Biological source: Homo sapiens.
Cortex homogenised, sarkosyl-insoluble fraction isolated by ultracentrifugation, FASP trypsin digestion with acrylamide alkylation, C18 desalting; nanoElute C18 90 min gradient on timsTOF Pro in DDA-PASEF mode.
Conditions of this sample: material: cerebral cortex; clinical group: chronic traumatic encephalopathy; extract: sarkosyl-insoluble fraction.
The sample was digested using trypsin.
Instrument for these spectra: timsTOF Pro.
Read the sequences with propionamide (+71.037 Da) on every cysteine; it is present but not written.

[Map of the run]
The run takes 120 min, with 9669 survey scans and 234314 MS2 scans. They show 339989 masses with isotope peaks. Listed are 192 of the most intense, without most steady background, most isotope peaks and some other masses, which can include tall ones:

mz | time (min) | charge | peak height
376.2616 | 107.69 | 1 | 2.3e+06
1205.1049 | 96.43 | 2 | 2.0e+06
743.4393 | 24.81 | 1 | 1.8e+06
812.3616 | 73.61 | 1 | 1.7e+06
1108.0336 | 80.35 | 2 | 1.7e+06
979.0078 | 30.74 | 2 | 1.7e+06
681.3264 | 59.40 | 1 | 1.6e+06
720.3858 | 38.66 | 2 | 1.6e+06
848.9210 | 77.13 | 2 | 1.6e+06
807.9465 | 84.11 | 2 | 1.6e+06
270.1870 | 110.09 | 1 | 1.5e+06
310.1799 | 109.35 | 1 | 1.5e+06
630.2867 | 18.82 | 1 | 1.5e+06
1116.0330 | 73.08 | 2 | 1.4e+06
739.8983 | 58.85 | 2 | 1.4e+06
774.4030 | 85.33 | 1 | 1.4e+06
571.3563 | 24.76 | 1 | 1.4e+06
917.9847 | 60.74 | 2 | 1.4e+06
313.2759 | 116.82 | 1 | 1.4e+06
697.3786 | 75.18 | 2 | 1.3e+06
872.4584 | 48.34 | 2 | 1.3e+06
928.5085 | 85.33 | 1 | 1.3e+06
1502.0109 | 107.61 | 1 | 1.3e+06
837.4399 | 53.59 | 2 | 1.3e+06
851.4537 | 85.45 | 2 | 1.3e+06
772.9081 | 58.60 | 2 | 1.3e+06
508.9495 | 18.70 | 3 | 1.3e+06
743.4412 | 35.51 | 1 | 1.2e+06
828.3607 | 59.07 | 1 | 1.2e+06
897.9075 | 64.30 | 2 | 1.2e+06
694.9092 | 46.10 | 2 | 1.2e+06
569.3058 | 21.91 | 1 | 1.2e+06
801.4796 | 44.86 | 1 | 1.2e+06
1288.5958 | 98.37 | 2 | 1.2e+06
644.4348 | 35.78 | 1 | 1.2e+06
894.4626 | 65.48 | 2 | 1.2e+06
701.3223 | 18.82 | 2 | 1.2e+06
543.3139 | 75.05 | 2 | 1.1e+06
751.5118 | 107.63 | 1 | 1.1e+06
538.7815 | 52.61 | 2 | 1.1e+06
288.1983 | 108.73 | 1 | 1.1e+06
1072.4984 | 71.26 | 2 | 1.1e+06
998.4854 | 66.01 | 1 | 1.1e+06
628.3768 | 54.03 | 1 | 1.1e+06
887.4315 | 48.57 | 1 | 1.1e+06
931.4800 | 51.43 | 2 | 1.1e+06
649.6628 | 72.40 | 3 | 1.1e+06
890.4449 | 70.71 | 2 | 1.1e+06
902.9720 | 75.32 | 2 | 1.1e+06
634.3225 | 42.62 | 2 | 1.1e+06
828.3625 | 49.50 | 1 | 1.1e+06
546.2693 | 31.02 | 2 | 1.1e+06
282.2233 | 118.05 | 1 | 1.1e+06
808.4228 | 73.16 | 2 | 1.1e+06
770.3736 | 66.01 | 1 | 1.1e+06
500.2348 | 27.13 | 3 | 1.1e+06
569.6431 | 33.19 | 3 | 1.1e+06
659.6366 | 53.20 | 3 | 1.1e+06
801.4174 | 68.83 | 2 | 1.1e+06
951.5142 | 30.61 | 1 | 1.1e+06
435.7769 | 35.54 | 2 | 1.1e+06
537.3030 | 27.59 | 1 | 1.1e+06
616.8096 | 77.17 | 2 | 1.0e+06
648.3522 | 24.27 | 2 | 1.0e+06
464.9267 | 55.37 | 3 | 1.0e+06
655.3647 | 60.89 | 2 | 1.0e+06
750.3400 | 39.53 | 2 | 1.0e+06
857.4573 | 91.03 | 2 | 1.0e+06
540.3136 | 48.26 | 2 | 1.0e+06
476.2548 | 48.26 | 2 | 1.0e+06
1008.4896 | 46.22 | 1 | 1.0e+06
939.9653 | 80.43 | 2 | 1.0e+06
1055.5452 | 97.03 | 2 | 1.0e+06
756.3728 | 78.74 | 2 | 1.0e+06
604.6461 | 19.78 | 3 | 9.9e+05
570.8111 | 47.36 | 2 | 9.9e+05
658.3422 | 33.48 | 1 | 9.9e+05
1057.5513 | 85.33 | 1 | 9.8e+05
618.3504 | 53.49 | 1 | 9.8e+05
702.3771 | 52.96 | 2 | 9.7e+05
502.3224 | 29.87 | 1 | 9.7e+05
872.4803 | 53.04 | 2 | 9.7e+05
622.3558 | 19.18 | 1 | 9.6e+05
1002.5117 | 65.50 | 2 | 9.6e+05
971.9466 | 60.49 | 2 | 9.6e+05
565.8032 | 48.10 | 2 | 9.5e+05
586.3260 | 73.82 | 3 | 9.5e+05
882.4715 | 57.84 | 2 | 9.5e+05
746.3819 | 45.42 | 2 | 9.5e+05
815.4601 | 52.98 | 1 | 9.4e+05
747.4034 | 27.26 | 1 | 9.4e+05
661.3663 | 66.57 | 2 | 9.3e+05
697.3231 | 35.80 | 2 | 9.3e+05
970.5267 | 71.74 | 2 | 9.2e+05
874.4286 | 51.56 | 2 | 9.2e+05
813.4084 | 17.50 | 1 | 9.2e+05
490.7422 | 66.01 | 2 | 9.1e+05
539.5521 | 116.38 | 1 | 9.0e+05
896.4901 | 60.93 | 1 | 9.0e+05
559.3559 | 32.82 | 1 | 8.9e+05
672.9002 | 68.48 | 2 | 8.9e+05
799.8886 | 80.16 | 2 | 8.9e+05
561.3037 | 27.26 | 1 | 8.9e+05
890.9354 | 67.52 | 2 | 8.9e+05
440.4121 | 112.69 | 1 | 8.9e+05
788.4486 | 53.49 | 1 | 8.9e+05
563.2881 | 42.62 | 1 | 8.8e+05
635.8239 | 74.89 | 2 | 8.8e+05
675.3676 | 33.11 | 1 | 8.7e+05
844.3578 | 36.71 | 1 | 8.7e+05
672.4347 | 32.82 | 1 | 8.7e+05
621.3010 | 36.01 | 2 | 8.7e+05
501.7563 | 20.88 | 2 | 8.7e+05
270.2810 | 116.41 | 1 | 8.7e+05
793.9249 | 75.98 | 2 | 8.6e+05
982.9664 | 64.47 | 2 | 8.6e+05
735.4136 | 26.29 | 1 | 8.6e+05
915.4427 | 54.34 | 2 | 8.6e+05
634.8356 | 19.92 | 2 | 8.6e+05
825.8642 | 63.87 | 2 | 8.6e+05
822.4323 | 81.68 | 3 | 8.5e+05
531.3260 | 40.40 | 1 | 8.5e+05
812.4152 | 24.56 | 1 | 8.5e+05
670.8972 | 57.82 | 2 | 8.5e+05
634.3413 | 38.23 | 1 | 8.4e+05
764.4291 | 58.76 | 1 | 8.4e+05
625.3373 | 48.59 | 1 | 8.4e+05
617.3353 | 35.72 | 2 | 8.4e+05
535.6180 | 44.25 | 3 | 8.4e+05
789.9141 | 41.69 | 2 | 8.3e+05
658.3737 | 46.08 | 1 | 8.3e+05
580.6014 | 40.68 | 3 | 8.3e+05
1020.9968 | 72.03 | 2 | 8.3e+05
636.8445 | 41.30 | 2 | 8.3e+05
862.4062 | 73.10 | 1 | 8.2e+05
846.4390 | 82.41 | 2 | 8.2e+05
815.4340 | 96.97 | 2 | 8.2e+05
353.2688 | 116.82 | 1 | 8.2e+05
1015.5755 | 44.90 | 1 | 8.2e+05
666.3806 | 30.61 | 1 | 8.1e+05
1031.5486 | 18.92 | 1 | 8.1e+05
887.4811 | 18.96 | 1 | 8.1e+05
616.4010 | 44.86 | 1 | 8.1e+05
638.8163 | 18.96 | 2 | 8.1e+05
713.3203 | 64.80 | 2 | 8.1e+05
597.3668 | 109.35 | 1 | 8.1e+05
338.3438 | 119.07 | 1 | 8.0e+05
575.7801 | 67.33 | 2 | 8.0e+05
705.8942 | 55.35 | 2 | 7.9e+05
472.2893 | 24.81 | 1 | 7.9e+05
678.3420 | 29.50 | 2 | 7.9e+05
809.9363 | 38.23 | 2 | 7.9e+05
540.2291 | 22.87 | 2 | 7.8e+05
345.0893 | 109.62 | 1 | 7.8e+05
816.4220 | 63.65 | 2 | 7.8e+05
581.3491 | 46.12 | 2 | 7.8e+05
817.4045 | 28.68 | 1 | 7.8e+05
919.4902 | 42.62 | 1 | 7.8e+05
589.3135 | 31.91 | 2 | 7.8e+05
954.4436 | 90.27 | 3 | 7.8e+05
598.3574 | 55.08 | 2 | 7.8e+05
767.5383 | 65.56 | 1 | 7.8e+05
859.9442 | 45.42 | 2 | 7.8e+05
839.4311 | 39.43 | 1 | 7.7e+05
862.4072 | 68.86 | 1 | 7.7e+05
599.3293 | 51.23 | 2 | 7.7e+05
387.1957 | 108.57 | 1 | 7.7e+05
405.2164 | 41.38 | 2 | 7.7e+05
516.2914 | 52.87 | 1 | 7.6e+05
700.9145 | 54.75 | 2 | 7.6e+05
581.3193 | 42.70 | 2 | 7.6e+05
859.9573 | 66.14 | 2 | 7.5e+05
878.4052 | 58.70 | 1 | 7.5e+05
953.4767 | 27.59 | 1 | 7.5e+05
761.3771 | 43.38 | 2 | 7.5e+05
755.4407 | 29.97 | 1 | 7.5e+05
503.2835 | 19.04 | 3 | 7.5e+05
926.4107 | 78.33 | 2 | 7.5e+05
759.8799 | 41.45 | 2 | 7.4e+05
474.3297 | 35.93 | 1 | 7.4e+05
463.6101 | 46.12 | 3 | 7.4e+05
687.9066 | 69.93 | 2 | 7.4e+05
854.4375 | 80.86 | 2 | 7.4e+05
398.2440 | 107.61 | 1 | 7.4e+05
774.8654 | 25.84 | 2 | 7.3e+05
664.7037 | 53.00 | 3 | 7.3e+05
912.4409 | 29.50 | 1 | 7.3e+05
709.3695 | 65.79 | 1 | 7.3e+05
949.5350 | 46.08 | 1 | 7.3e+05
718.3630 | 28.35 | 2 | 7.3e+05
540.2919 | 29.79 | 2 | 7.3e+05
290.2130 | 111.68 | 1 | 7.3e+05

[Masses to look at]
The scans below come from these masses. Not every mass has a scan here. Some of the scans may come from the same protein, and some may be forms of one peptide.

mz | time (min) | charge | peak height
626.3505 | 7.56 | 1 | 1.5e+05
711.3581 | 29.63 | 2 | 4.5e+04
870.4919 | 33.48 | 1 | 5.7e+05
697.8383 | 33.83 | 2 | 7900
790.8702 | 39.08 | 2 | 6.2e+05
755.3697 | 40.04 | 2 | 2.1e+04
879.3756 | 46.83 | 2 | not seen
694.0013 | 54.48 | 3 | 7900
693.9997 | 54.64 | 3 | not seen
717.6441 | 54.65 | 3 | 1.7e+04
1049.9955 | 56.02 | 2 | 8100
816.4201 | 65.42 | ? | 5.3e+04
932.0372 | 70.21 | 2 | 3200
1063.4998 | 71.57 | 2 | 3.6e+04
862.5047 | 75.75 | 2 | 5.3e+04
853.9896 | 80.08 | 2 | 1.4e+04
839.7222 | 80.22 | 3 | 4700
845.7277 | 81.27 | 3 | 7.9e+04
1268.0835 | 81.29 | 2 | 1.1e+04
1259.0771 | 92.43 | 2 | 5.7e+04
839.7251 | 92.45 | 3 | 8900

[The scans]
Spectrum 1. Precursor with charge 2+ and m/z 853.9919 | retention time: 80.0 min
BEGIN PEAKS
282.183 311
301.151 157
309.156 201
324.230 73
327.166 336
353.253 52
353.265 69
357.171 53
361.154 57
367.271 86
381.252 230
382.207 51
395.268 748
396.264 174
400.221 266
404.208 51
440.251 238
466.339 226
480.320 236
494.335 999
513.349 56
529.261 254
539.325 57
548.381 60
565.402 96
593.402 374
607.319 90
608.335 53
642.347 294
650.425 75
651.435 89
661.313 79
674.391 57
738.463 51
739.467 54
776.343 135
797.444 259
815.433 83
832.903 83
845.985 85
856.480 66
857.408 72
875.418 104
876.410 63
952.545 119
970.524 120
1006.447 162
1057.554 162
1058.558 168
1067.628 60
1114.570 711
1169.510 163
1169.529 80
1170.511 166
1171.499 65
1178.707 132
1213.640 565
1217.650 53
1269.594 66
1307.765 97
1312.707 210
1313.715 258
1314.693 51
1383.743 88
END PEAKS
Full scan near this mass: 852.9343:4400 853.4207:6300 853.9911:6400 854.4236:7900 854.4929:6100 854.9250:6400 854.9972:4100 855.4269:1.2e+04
First choice: LPLAVVGSNTIIEVN(-17.03)GK
Est. probability: 75%
Next best: none
Fragment assignments: 301.15 [y(3)], 400.22 [y(4)], 529.26 [y(5)], 642.35 [y(6)], 856.48 [y(8)], 970.52 [y(9)], 1057.55 [y(10)], 1114.57 [y(11)], 1213.64 [y(12)], 607.32 [y(12)++], 1312.71 [y(13)], 1383.74 [y(14)], 797.44 [y(16)++], 324.23 [b(3)], 395.27 [b(4)], 494.34 [b(5)], 593.40 [b(6)], 650.43 [b(7)], 952.55 [b(10)], 1178.71 [b(12)], 1307.77 [b(13)], 382.21 [y(4)-H2O], 367.27 [a(4)], 466.34 [a(5)], 282.18 [internal PLA], 381.25 [internal PLAV], 480.32 [internal PLAVV], 1058.56 [y(10) isotope], 1313.72 [y(13) isotope]

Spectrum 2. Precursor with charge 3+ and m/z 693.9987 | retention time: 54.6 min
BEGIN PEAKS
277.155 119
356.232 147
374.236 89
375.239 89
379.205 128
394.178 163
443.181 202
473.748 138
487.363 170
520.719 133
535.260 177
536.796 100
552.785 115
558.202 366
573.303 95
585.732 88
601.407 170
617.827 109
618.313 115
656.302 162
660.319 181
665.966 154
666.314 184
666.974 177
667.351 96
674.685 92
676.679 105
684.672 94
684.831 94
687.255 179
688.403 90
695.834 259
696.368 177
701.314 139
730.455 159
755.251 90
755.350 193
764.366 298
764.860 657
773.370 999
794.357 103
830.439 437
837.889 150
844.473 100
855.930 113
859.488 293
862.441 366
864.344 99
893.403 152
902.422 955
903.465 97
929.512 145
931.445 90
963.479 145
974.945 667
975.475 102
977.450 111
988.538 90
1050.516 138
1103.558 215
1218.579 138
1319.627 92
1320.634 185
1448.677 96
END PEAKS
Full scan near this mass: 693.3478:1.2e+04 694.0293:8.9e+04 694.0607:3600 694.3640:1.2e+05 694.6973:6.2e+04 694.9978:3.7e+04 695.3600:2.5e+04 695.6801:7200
First choice: not identified

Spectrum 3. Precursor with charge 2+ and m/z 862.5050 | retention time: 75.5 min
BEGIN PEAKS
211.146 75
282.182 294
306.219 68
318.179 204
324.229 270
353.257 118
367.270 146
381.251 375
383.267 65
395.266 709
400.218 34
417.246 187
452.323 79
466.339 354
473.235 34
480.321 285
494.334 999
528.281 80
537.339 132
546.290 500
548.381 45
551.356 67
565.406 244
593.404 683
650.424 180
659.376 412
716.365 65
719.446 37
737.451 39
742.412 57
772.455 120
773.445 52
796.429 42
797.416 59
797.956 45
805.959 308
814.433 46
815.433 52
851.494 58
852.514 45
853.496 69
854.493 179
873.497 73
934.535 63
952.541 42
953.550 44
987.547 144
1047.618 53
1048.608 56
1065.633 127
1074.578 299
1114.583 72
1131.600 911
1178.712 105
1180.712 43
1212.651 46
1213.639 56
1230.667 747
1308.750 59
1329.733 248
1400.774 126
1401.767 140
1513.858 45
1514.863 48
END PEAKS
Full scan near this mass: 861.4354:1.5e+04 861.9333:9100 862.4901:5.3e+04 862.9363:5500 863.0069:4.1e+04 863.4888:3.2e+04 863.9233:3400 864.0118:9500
First choice: LPLAVVGSNTIIEVNGK
Est. probability: 99%
Next best: none
Fragment assignments: 318.18 [y(3)], 417.25 [y(4)], 546.29 [y(5)], 659.38 [y(6)], 772.46 [y(7)], 873.50 [y(8)], 987.55 [y(9)], 1074.58 [y(10)], 1131.60 [y(11)], 1230.67 [y(12)], 1329.73 [y(13)], 1400.77 [y(14)], 1513.86 [y(15)], 805.96 [y(16)++], 211.15 [b(2)], 324.23 [b(3)], 395.27 [b(4)], 494.33 [b(5)], 593.40 [b(6)], 650.42 [b(7)], 737.45 [b(8)], 851.49 [b(9)], 952.54 [b(10)], 1065.63 [b(11)], 1178.71 [b(12)], 400.22 [y(4)-NH3], 528.28 [y(5)-H2O], 1114.58 [y(11)-NH3], 1212.65 [y(12)-H2O], 1213.64 [y(12)-NH3], 306.22 [b(3)-H2O], 719.45 [b(8)-H2O], 934.54 [b(10)-H2O], 1047.62 [b(11)-H2O], 1048.61 [b(11)-NH3], 367.27 [a(4)], 466.34 [a(5)], 565.41 [a(6)], 853.50 [parent-H2O++], 282.18 [internal PLA], 381.25 [internal PLAV], 383.27 [internal LAVV], 480.32 [internal PLAVV], 537.34 [internal PLAVVG], 953.55 [b(10) isotope], 1401.77 [y(14) isotope], 1514.86 [y(15) isotope]

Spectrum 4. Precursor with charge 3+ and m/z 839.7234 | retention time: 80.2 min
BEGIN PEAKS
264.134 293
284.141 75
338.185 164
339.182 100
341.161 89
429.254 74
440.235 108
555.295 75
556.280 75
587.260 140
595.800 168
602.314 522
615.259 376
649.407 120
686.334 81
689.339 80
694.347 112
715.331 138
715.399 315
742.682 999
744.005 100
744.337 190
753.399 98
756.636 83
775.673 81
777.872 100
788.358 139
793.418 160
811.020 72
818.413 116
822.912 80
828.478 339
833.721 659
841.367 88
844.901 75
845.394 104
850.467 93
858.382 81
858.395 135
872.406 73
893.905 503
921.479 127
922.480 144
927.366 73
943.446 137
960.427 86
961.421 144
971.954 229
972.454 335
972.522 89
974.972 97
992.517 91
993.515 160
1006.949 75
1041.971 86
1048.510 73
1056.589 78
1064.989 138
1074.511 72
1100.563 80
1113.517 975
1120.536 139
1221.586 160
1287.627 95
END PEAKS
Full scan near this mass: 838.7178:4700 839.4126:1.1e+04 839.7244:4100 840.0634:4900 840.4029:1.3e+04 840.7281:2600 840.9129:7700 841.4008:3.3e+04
First choice: QYPWGVAEVEN(-17.03)GEHCDFTILR
Est. probability: 35%
Next best: none
Fragment assignments: 649.41 [y(5)], 744.34 [y(12)++], 858.38 [y(14)++], 893.91 [y(15)++], 943.45 [y(16)++], 971.95 [y(17)++], 1064.99 [y(18)++], 1113.52 [y(19)++], 742.68 [y(19)+++], 615.26 [b(5)-NH3], 264.13 [a(2)], 833.72 [parent-H2O+++], 341.16 [internal PWG], 972.45 [y(17)++ isotope]

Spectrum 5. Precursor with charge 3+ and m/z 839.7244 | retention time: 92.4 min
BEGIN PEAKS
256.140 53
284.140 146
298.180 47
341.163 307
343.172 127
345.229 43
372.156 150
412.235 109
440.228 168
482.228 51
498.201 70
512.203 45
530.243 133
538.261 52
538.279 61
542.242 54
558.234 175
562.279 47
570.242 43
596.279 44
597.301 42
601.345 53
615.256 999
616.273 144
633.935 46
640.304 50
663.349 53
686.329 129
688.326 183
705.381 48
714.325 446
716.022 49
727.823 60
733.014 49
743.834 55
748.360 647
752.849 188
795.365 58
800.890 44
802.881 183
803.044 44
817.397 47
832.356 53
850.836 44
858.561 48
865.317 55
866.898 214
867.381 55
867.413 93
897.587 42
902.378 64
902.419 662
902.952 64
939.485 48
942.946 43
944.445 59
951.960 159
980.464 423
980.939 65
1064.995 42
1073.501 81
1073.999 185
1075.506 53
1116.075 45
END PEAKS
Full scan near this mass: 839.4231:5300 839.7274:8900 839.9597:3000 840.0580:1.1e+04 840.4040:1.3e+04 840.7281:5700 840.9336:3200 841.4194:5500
First choice: (-17.03)-QYPWGVAEVENGEHCDFTILR
Est. probability: 90%
Next best: none
Fragment assignments: 688.33 [y(11)++], 752.85 [y(12)++], 866.90 [y(14)++], 902.42 [y(15)++], 951.96 [y(16)++], 980.46 [y(17)++], 1073.50 [y(18)++], 748.36 [y(19)+++], 372.16 [b(3)], 558.23 [b(4)], 615.26 [b(5)], 714.33 [b(6)], 743.83 [y(12)-H2O++], 942.95 [y(16)-H2O++], 1065.00 [y(18)-NH3++], 530.24 [a(4)], 686.33 [a(6)], 284.14 [internal PW], 341.16 [internal PWG], 440.23 [internal PWGV], 640.30 [internal PWGVAE], 1074.00 [y(18)++ isotope]

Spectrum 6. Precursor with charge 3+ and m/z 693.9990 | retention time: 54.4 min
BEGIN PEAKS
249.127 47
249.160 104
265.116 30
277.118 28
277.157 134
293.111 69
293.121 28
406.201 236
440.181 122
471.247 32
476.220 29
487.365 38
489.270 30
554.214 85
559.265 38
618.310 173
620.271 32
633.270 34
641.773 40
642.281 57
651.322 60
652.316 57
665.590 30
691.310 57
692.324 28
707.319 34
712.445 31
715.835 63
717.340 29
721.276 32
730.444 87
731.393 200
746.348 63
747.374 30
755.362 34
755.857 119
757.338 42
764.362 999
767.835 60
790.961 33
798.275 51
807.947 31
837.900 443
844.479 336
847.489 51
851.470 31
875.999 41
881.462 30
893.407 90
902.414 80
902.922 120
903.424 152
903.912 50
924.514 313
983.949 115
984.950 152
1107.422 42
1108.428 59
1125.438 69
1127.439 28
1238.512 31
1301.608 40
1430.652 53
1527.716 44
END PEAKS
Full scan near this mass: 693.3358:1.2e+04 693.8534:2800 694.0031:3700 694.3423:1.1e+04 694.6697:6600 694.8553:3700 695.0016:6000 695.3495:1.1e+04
First choice: IYEFPET(-18.01)DDEEENKLVK
Est. probability: 25%
Next best: IYEFPETD(-18.01)DEEENKLVK (15%); IYEFPETDD(-18.01)EEENKLVK (15%); IYEFPETDDEE(-18.01)ENKLVK (15%)
Fragment assignments under the best match: 487.37 [y(4)], 730.44 [y(6)], 1301.61 [y(11)], 651.32 [y(11)++], 1430.65 [y(12)], 715.84 [y(12)++], 1527.72 [y(13)], 764.36 [y(13)++], 837.90 [y(14)++], 902.41 [y(15)++], 983.95 [y(16)++], 277.16 [b(2)], 406.20 [b(3)], 712.45 [y(6)-H2O], 707.32 [y(12)-NH3++], 755.36 [y(13)-H2O++], 755.86 [y(13)-NH3++], 893.41 [y(15)-H2O++], 249.16 [a(2)], 265.12 [internal YE-CO], 277.12 [internal EF], 293.11 [internal YE], 440.18 [internal YEF], 902.92 [y(15)++ isotope], 903.42 [y(15)++ 2nd isotope]

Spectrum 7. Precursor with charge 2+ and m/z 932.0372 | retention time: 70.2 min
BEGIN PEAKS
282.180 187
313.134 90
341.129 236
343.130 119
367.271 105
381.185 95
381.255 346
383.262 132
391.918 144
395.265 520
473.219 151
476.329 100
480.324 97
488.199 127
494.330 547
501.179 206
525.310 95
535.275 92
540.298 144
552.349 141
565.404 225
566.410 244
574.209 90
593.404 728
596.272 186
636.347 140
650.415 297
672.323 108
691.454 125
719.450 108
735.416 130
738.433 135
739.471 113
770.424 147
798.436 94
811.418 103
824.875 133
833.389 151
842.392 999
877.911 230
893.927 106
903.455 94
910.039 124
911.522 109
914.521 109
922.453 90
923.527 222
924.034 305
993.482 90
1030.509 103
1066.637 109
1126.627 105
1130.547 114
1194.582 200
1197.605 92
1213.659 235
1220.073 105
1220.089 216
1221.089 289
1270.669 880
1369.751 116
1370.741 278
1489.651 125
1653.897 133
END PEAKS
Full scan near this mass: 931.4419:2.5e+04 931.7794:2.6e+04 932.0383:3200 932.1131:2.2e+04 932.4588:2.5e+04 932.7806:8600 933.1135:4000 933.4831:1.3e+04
First choice: LPLAVVGSNTIIEVN(-17.03)GKR
Est. probability: 35%
Next best: none
Fragment assignments: 798.44 [y(7)], 911.52 [y(8)], 1126.63 [y(10)], 1213.66 [y(11)], 1270.67 [y(12)], 1369.75 [y(13)], 770.42 [y(15)++], 395.27 [b(4)], 494.33 [b(5)], 593.40 [b(6)], 650.42 [b(7)], 476.33 [b(5)-H2O], 719.45 [b(8)-H2O], 367.27 [a(4)], 565.40 [a(6)], 923.53 [parent-NH3++], 282.18 [internal PLA], 383.26 [internal LAVV], 924.03 [parent-NH3++ isotope]

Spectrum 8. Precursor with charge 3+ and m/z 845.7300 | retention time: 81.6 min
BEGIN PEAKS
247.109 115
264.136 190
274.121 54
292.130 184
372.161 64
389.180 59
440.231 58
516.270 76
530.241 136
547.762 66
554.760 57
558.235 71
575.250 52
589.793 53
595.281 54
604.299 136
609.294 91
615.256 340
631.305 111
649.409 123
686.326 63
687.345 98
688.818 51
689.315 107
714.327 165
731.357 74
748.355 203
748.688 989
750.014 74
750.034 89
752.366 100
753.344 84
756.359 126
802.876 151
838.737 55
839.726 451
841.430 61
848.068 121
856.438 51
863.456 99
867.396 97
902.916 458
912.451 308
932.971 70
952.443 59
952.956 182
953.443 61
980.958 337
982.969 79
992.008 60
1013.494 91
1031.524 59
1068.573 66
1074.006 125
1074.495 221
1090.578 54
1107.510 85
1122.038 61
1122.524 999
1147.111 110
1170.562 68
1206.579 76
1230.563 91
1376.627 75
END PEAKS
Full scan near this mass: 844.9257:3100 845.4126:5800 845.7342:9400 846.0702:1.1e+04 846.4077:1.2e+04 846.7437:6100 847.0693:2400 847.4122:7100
First choice: QYPWGVAEVEN(+0.98)GEHCDFTILR
Est. probability: 98%
Next best: none
Fragment assignments: 649.41 [y(5)], 631.31 [y(10)++], 1376.63 [y(11)], 688.82 [y(11)++], 753.34 [y(12)++], 802.88 [y(13)++], 867.40 [y(14)++], 902.92 [y(15)++], 952.44 [y(16)++], 980.96 [y(17)++], 1074.01 [y(18)++], 1122.52 [y(19)++], 748.69 [y(19)+++], 292.13 [b(2)], 389.18 [b(3)], 731.36 [b(6)], 274.12 [b(2)-H2O], 372.16 [b(3)-NH3], 558.24 [b(4)-NH3], 615.26 [b(5)-NH3], 714.33 [b(6)-NH3], 264.14 [a(2)], 839.73 [parent-H2O+++], 440.23 [internal PWGV]

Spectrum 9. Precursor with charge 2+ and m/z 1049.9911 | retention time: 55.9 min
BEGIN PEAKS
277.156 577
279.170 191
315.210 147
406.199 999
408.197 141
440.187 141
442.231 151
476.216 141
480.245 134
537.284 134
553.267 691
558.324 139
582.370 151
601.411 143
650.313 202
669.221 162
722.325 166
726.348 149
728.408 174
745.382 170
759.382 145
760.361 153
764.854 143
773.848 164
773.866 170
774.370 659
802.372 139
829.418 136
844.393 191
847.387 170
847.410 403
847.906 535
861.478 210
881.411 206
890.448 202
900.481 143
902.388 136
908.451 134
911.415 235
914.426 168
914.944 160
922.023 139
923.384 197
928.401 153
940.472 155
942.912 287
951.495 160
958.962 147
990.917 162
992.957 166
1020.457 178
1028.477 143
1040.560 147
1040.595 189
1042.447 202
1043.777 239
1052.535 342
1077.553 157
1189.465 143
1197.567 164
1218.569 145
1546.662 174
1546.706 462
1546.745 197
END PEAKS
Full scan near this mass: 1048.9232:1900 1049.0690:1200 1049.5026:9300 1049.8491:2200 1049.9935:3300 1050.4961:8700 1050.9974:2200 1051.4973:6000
First choice: unassigned

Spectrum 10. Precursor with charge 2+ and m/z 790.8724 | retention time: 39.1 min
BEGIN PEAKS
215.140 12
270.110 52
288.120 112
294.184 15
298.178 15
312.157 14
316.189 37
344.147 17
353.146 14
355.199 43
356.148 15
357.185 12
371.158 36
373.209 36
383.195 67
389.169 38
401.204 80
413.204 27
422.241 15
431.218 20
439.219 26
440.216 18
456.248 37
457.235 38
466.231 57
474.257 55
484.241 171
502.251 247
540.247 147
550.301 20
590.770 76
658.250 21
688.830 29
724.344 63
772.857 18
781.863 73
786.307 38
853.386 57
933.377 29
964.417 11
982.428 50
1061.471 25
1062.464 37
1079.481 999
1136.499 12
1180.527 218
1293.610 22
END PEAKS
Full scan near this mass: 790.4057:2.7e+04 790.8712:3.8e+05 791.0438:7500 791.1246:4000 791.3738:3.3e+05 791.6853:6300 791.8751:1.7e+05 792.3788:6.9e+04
First choice: ADTLTPEECQQFK
Est. probability: 99%
Next best: none
Fragment assignments: 294.18 [y(2)], 422.24 [y(3)], 550.30 [y(4)], 724.34 [y(5)], 853.39 [y(6)], 982.43 [y(7)], 1079.48 [y(8)], 540.25 [y(8)++], 1180.53 [y(9)], 590.77 [y(9)++], 1293.61 [y(10)], 288.12 [b(3)], 401.20 [b(4)], 502.25 [b(5)], 964.42 [y(7)-H2O], 1061.47 [y(8)-H2O], 1062.46 [y(8)-NH3], 688.83 [y(11)-H2O++], 270.11 [b(3)-H2O], 383.20 [b(4)-H2O], 484.24 [b(5)-H2O], 373.21 [a(4)], 474.26 [a(5)], 781.86 [parent-H2O++], 215.14 [internal TL], 298.18 [internal TLT-H2O], 316.19 [internal TLT], 356.15 [internal PEE], 658.25 [internal PEECQ], 786.31 [internal PEECQQ]

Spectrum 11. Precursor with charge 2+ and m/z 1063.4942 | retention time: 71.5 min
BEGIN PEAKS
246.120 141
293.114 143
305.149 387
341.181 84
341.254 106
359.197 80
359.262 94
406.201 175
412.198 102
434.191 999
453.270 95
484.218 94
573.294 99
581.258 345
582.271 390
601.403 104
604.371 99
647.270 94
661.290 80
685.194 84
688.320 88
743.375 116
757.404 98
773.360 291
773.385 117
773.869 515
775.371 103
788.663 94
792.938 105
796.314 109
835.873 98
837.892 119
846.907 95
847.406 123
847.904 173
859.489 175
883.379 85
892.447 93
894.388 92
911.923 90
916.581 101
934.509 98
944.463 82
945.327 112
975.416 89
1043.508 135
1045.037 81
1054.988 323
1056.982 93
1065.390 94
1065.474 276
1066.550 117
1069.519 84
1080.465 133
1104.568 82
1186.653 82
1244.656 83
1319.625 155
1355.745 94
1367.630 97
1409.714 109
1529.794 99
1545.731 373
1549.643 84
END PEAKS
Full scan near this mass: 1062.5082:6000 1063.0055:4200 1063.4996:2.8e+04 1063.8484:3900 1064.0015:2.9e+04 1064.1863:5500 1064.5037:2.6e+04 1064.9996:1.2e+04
First choice: (+27.99)-IYEFPETDDEEENKLVK
Est. probability: 40%
Next best: none
Fragment assignments: 359.26 [y(3)], 601.40 [y(5)], 859.49 [y(7)], 1319.63 [y(11)], 1545.73 [y(13)], 773.36 [y(13)++], 846.91 [y(14)++], 305.15 [b(2)], 434.19 [b(3)], 581.26 [b(4)], 341.25 [y(3)-H2O], 837.89 [y(14)-H2O++], 406.20 [a(3)], 1054.99 [parent-NH3++], 773.87 [y(13)++ isotope], 847.41 [y(14)++ isotope], 847.90 [y(14)++ 2nd isotope]

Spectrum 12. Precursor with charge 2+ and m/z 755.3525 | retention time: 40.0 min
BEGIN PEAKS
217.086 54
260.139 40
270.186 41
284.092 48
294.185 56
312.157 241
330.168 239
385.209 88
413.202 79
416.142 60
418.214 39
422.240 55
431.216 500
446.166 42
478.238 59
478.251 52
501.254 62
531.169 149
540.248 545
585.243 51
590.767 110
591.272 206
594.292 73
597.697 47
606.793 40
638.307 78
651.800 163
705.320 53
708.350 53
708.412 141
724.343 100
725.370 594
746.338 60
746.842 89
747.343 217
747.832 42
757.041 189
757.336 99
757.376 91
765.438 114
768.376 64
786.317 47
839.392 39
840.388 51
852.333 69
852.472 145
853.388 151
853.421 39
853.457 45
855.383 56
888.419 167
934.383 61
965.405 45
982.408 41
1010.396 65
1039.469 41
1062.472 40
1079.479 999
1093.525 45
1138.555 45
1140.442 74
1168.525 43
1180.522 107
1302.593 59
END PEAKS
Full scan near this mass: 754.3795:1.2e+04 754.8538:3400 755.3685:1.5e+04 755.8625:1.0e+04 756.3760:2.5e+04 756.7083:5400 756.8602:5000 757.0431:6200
Compared with scan 10, the neutral mass is about 71.04 Da lighter. Shared peaks include that scan's y(2), y(3), y(5), y(6), y(8), y(8)++, y(9) and y(9)++. Moved by the same mass: scan 10's b(3) to 217.09 (b(2) here), b(4) to 330.17 (b(3) here), b(5) to 431.22 (b(4) here).
First choice: DTLTPEECQQFK
Est. probability: 99%
Next best: none
Fragment assignments: 294.19 [y(2)], 422.24 [y(3)], 724.34 [y(5)], 853.39 [y(6)], 1079.48 [y(8)], 540.25 [y(8)++], 1180.52 [y(9)], 590.77 [y(9)++], 217.09 [b(2)], 330.17 [b(3)], 431.22 [b(4)], 965.41 [y(7)-NH3], 1062.47 [y(8)-NH3], 638.31 [y(10)-H2O++], 312.16 [b(3)-H2O], 413.20 [b(4)-H2O], 746.34 [parent-H2O++], 746.84 [parent-NH3++]

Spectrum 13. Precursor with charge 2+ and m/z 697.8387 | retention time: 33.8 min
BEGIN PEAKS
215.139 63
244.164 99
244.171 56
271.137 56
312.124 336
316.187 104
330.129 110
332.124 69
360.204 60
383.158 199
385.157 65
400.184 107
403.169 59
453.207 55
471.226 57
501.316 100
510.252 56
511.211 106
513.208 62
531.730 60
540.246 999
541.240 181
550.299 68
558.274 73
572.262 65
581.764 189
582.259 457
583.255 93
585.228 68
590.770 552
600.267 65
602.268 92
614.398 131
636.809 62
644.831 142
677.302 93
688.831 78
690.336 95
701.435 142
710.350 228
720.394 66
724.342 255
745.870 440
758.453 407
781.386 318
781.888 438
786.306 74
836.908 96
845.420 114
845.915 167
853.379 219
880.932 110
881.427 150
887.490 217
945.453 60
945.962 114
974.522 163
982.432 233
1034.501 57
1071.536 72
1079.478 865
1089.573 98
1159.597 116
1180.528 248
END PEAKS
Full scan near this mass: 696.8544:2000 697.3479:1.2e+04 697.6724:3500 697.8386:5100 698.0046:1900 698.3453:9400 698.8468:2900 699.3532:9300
Relative to scan 12, the neutral mass is about 115.03 Da lighter. Recurring here: scan 12's y(5), y(6), y(8), y(8)++, y(9) and y(9)++. Moved by the same mass: that scan's b(3) to 215.14 (b(2) here), b(4) to 316.19 (b(3) here).
First choice: TLTPEECQQFK
Est. probability: 99%
Next best: none
Fragment assignments: 550.30 [y(4)], 724.34 [y(5)], 853.38 [y(6)], 982.43 [y(7)], 1079.48 [y(8)], 540.25 [y(8)++], 1180.53 [y(9)], 590.77 [y(9)++], 215.14 [b(2)], 316.19 [b(3)], 531.73 [y(8)-NH3++], 581.76 [y(9)-H2O++], 582.26 [y(9)-NH3++], 688.83 [parent-H2O++], 786.31 [internal PEECQQ]

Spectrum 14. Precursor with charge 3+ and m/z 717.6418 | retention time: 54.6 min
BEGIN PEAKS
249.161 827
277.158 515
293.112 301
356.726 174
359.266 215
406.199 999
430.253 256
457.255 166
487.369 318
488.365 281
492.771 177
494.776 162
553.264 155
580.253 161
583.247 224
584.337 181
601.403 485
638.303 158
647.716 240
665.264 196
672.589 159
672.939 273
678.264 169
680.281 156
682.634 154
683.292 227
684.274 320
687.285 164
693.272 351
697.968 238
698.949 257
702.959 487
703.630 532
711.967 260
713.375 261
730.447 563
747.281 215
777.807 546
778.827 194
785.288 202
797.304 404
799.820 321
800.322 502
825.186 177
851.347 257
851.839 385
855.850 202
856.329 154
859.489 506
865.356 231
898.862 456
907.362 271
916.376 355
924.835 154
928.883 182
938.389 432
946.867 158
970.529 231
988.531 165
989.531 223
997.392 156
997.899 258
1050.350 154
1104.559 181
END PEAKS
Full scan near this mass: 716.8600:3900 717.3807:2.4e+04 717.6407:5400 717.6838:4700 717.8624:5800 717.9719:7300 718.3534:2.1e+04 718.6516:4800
First choice: IYEFPETDDEEENKLVK, carrying an iron(III) ion in place of three protons (+52.911 Da) at an undetermined site
Est. probability: 90%
Next best: none
Fragment assignments: 359.27 [y(3)], 487.37 [y(4)], 601.40 [y(5)], 730.45 [y(6)], 859.49 [y(7)], 430.25 [y(7)++], 988.53 [y(8)], 494.78 [y(8)++], 799.82 [y(13)++], 277.16 [b(2)], 406.20 [b(3)], 553.26 [b(4)], 356.73 [y(6)-H2O++], 970.53 [y(8)-H2O], 928.88 [y(15)-H2O++], 249.16 [a(2)], 711.97 [parent-NH3+++], 800.32 [y(13)++ isotope]

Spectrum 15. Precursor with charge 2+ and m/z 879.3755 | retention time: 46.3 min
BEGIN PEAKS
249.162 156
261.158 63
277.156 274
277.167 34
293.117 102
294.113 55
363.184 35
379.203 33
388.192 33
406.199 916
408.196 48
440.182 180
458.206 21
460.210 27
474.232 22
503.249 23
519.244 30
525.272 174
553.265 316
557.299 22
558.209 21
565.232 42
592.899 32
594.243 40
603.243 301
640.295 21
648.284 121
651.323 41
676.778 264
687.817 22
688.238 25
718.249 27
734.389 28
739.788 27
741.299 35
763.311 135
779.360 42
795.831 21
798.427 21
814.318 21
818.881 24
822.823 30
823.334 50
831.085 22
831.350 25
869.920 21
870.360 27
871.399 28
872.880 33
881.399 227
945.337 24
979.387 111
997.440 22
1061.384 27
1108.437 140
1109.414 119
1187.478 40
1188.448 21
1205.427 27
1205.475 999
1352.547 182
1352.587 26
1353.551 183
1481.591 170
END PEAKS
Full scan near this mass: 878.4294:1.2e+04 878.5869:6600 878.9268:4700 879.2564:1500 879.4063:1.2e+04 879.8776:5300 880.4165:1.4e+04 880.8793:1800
Relative to scan 14, the neutral mass is about 393.17 Da lighter. Recurring here: that scan's b(2), b(3) and b(4). Moved by the same mass, divided by the ion's charge: that scan's y(13)++ to 603.24 (y(10)++ here).
First choice: IYEFPETDDEEENK
Est. probability: 99%
Next best: none
Fragment assignments: 261.16 [y(2)], 519.24 [y(4)], 648.28 [y(5)], 763.31 [y(6)], 979.39 [y(8)], 1108.44 [y(9)], 1205.48 [y(10)], 603.24 [y(10)++], 1352.55 [y(11)], 676.78 [y(11)++], 1481.59 [y(12)], 741.30 [y(12)++], 822.82 [y(13)++], 277.16 [b(2)], 406.20 [b(3)], 553.27 [b(4)], 779.36 [b(6)], 1187.48 [y(10)-H2O], 1188.45 [y(10)-NH3], 594.24 [y(10)-H2O++], 814.32 [y(13)-NH3++], 249.16 [a(2)], 525.27 [a(4)], 870.36 [parent-H2O++], 440.18 [internal YEF], 1353.55 [y(11) isotope]

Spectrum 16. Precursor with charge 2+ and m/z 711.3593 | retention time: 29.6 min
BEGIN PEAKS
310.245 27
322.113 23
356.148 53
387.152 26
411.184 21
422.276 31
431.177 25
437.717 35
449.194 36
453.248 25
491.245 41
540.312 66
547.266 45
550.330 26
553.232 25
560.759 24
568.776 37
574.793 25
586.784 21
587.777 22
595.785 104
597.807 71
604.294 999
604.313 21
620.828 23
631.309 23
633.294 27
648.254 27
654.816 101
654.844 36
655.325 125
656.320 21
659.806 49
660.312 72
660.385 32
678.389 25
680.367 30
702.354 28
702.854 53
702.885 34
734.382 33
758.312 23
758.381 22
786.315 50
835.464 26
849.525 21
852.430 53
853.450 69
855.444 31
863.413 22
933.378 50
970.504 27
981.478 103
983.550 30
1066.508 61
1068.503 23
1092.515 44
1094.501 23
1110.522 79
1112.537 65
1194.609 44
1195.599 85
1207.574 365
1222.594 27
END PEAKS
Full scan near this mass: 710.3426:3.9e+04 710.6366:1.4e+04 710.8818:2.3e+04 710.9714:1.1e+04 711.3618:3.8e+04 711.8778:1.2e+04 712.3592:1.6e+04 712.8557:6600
First choice: LTPEECQQFKK
Est. probability: 99%
Next best: none
Fragment assignments: 422.28 [y(3)], 550.33 [y(4)], 678.39 [y(5)], 852.43 [y(6)], 981.48 [y(7)], 491.25 [y(7)++], 1110.52 [y(8)], 1207.57 [y(9)], 604.29 [y(9)++], 654.82 [y(10)++], 1092.52 [y(8)-H2O], 595.79 [y(9)-NH3++], 702.35 [parent-H2O++], 702.85 [parent-NH3++]

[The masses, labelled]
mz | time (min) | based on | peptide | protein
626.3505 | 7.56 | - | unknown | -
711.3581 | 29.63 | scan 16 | LTPEECQQFKK | SEPTIN7
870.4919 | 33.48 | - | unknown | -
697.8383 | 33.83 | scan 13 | TLTPEECQQFK | SEPTIN7
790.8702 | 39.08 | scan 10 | ADTLTPEECQQFK | SEPTIN7
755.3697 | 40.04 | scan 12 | DTLTPEECQQFK | SEPTIN7
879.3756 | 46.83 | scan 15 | IYEFPETDDEEENK | SEPTIN7
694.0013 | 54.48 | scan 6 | IYEFPET(-18.01)DDEEENKLVK (only a guess) | SEPTIN7, if the peptide is right
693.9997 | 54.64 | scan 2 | unknown | -
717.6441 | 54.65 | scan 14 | IYEFPETDDEEENKLVK and an iron(III) ion in place of three protons (+52.911 Da), position not fixed by the fragments | SEPTIN7
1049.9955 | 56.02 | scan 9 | unknown | -
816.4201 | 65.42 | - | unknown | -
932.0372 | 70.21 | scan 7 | LPLAVVGSNTIIEVN(-17.03)GKR (only a guess) | SEPTIN7, if the peptide is right
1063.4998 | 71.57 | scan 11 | (+27.99)-IYEFPETDDEEENKLVK (only a guess) | SEPTIN7, if the peptide is right
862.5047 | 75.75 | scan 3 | LPLAVVGSNTIIEVNGK | SEPTIN7
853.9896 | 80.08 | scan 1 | LPLAVVGSNTIIEVN(-17.03)GK (uncertain) | SEPTIN7, if the peptide is right
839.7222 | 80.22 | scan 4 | QYPWGVAEVEN(-17.03)GEHCDFTILR (only a guess) | SEPTIN7, if the peptide is right
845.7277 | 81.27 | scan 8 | QYPWGVAEVEN(+0.98)GEHCDFTILR | SEPTIN7
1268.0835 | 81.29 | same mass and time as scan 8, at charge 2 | QYPWGVAEVEN(+0.98)GEHCDFTILR | SEPTIN7
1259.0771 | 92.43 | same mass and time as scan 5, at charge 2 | (-17.03)-QYPWGVAEVENGEHCDFTILR | SEPTIN7
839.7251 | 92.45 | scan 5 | (-17.03)-QYPWGVAEVENGEHCDFTILR | SEPTIN7

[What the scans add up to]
- Scans 3, 5, 8, 10, 12, 13, 14, 15 and 16: 8 peptides of Septin-7 (SEPTIN7, Q16181). These scans cover residues 196-209, 222-238, 244-260 and 266-286 of its 437 residues. Scans 1, 4, 6, 7 and 11 may belong here too.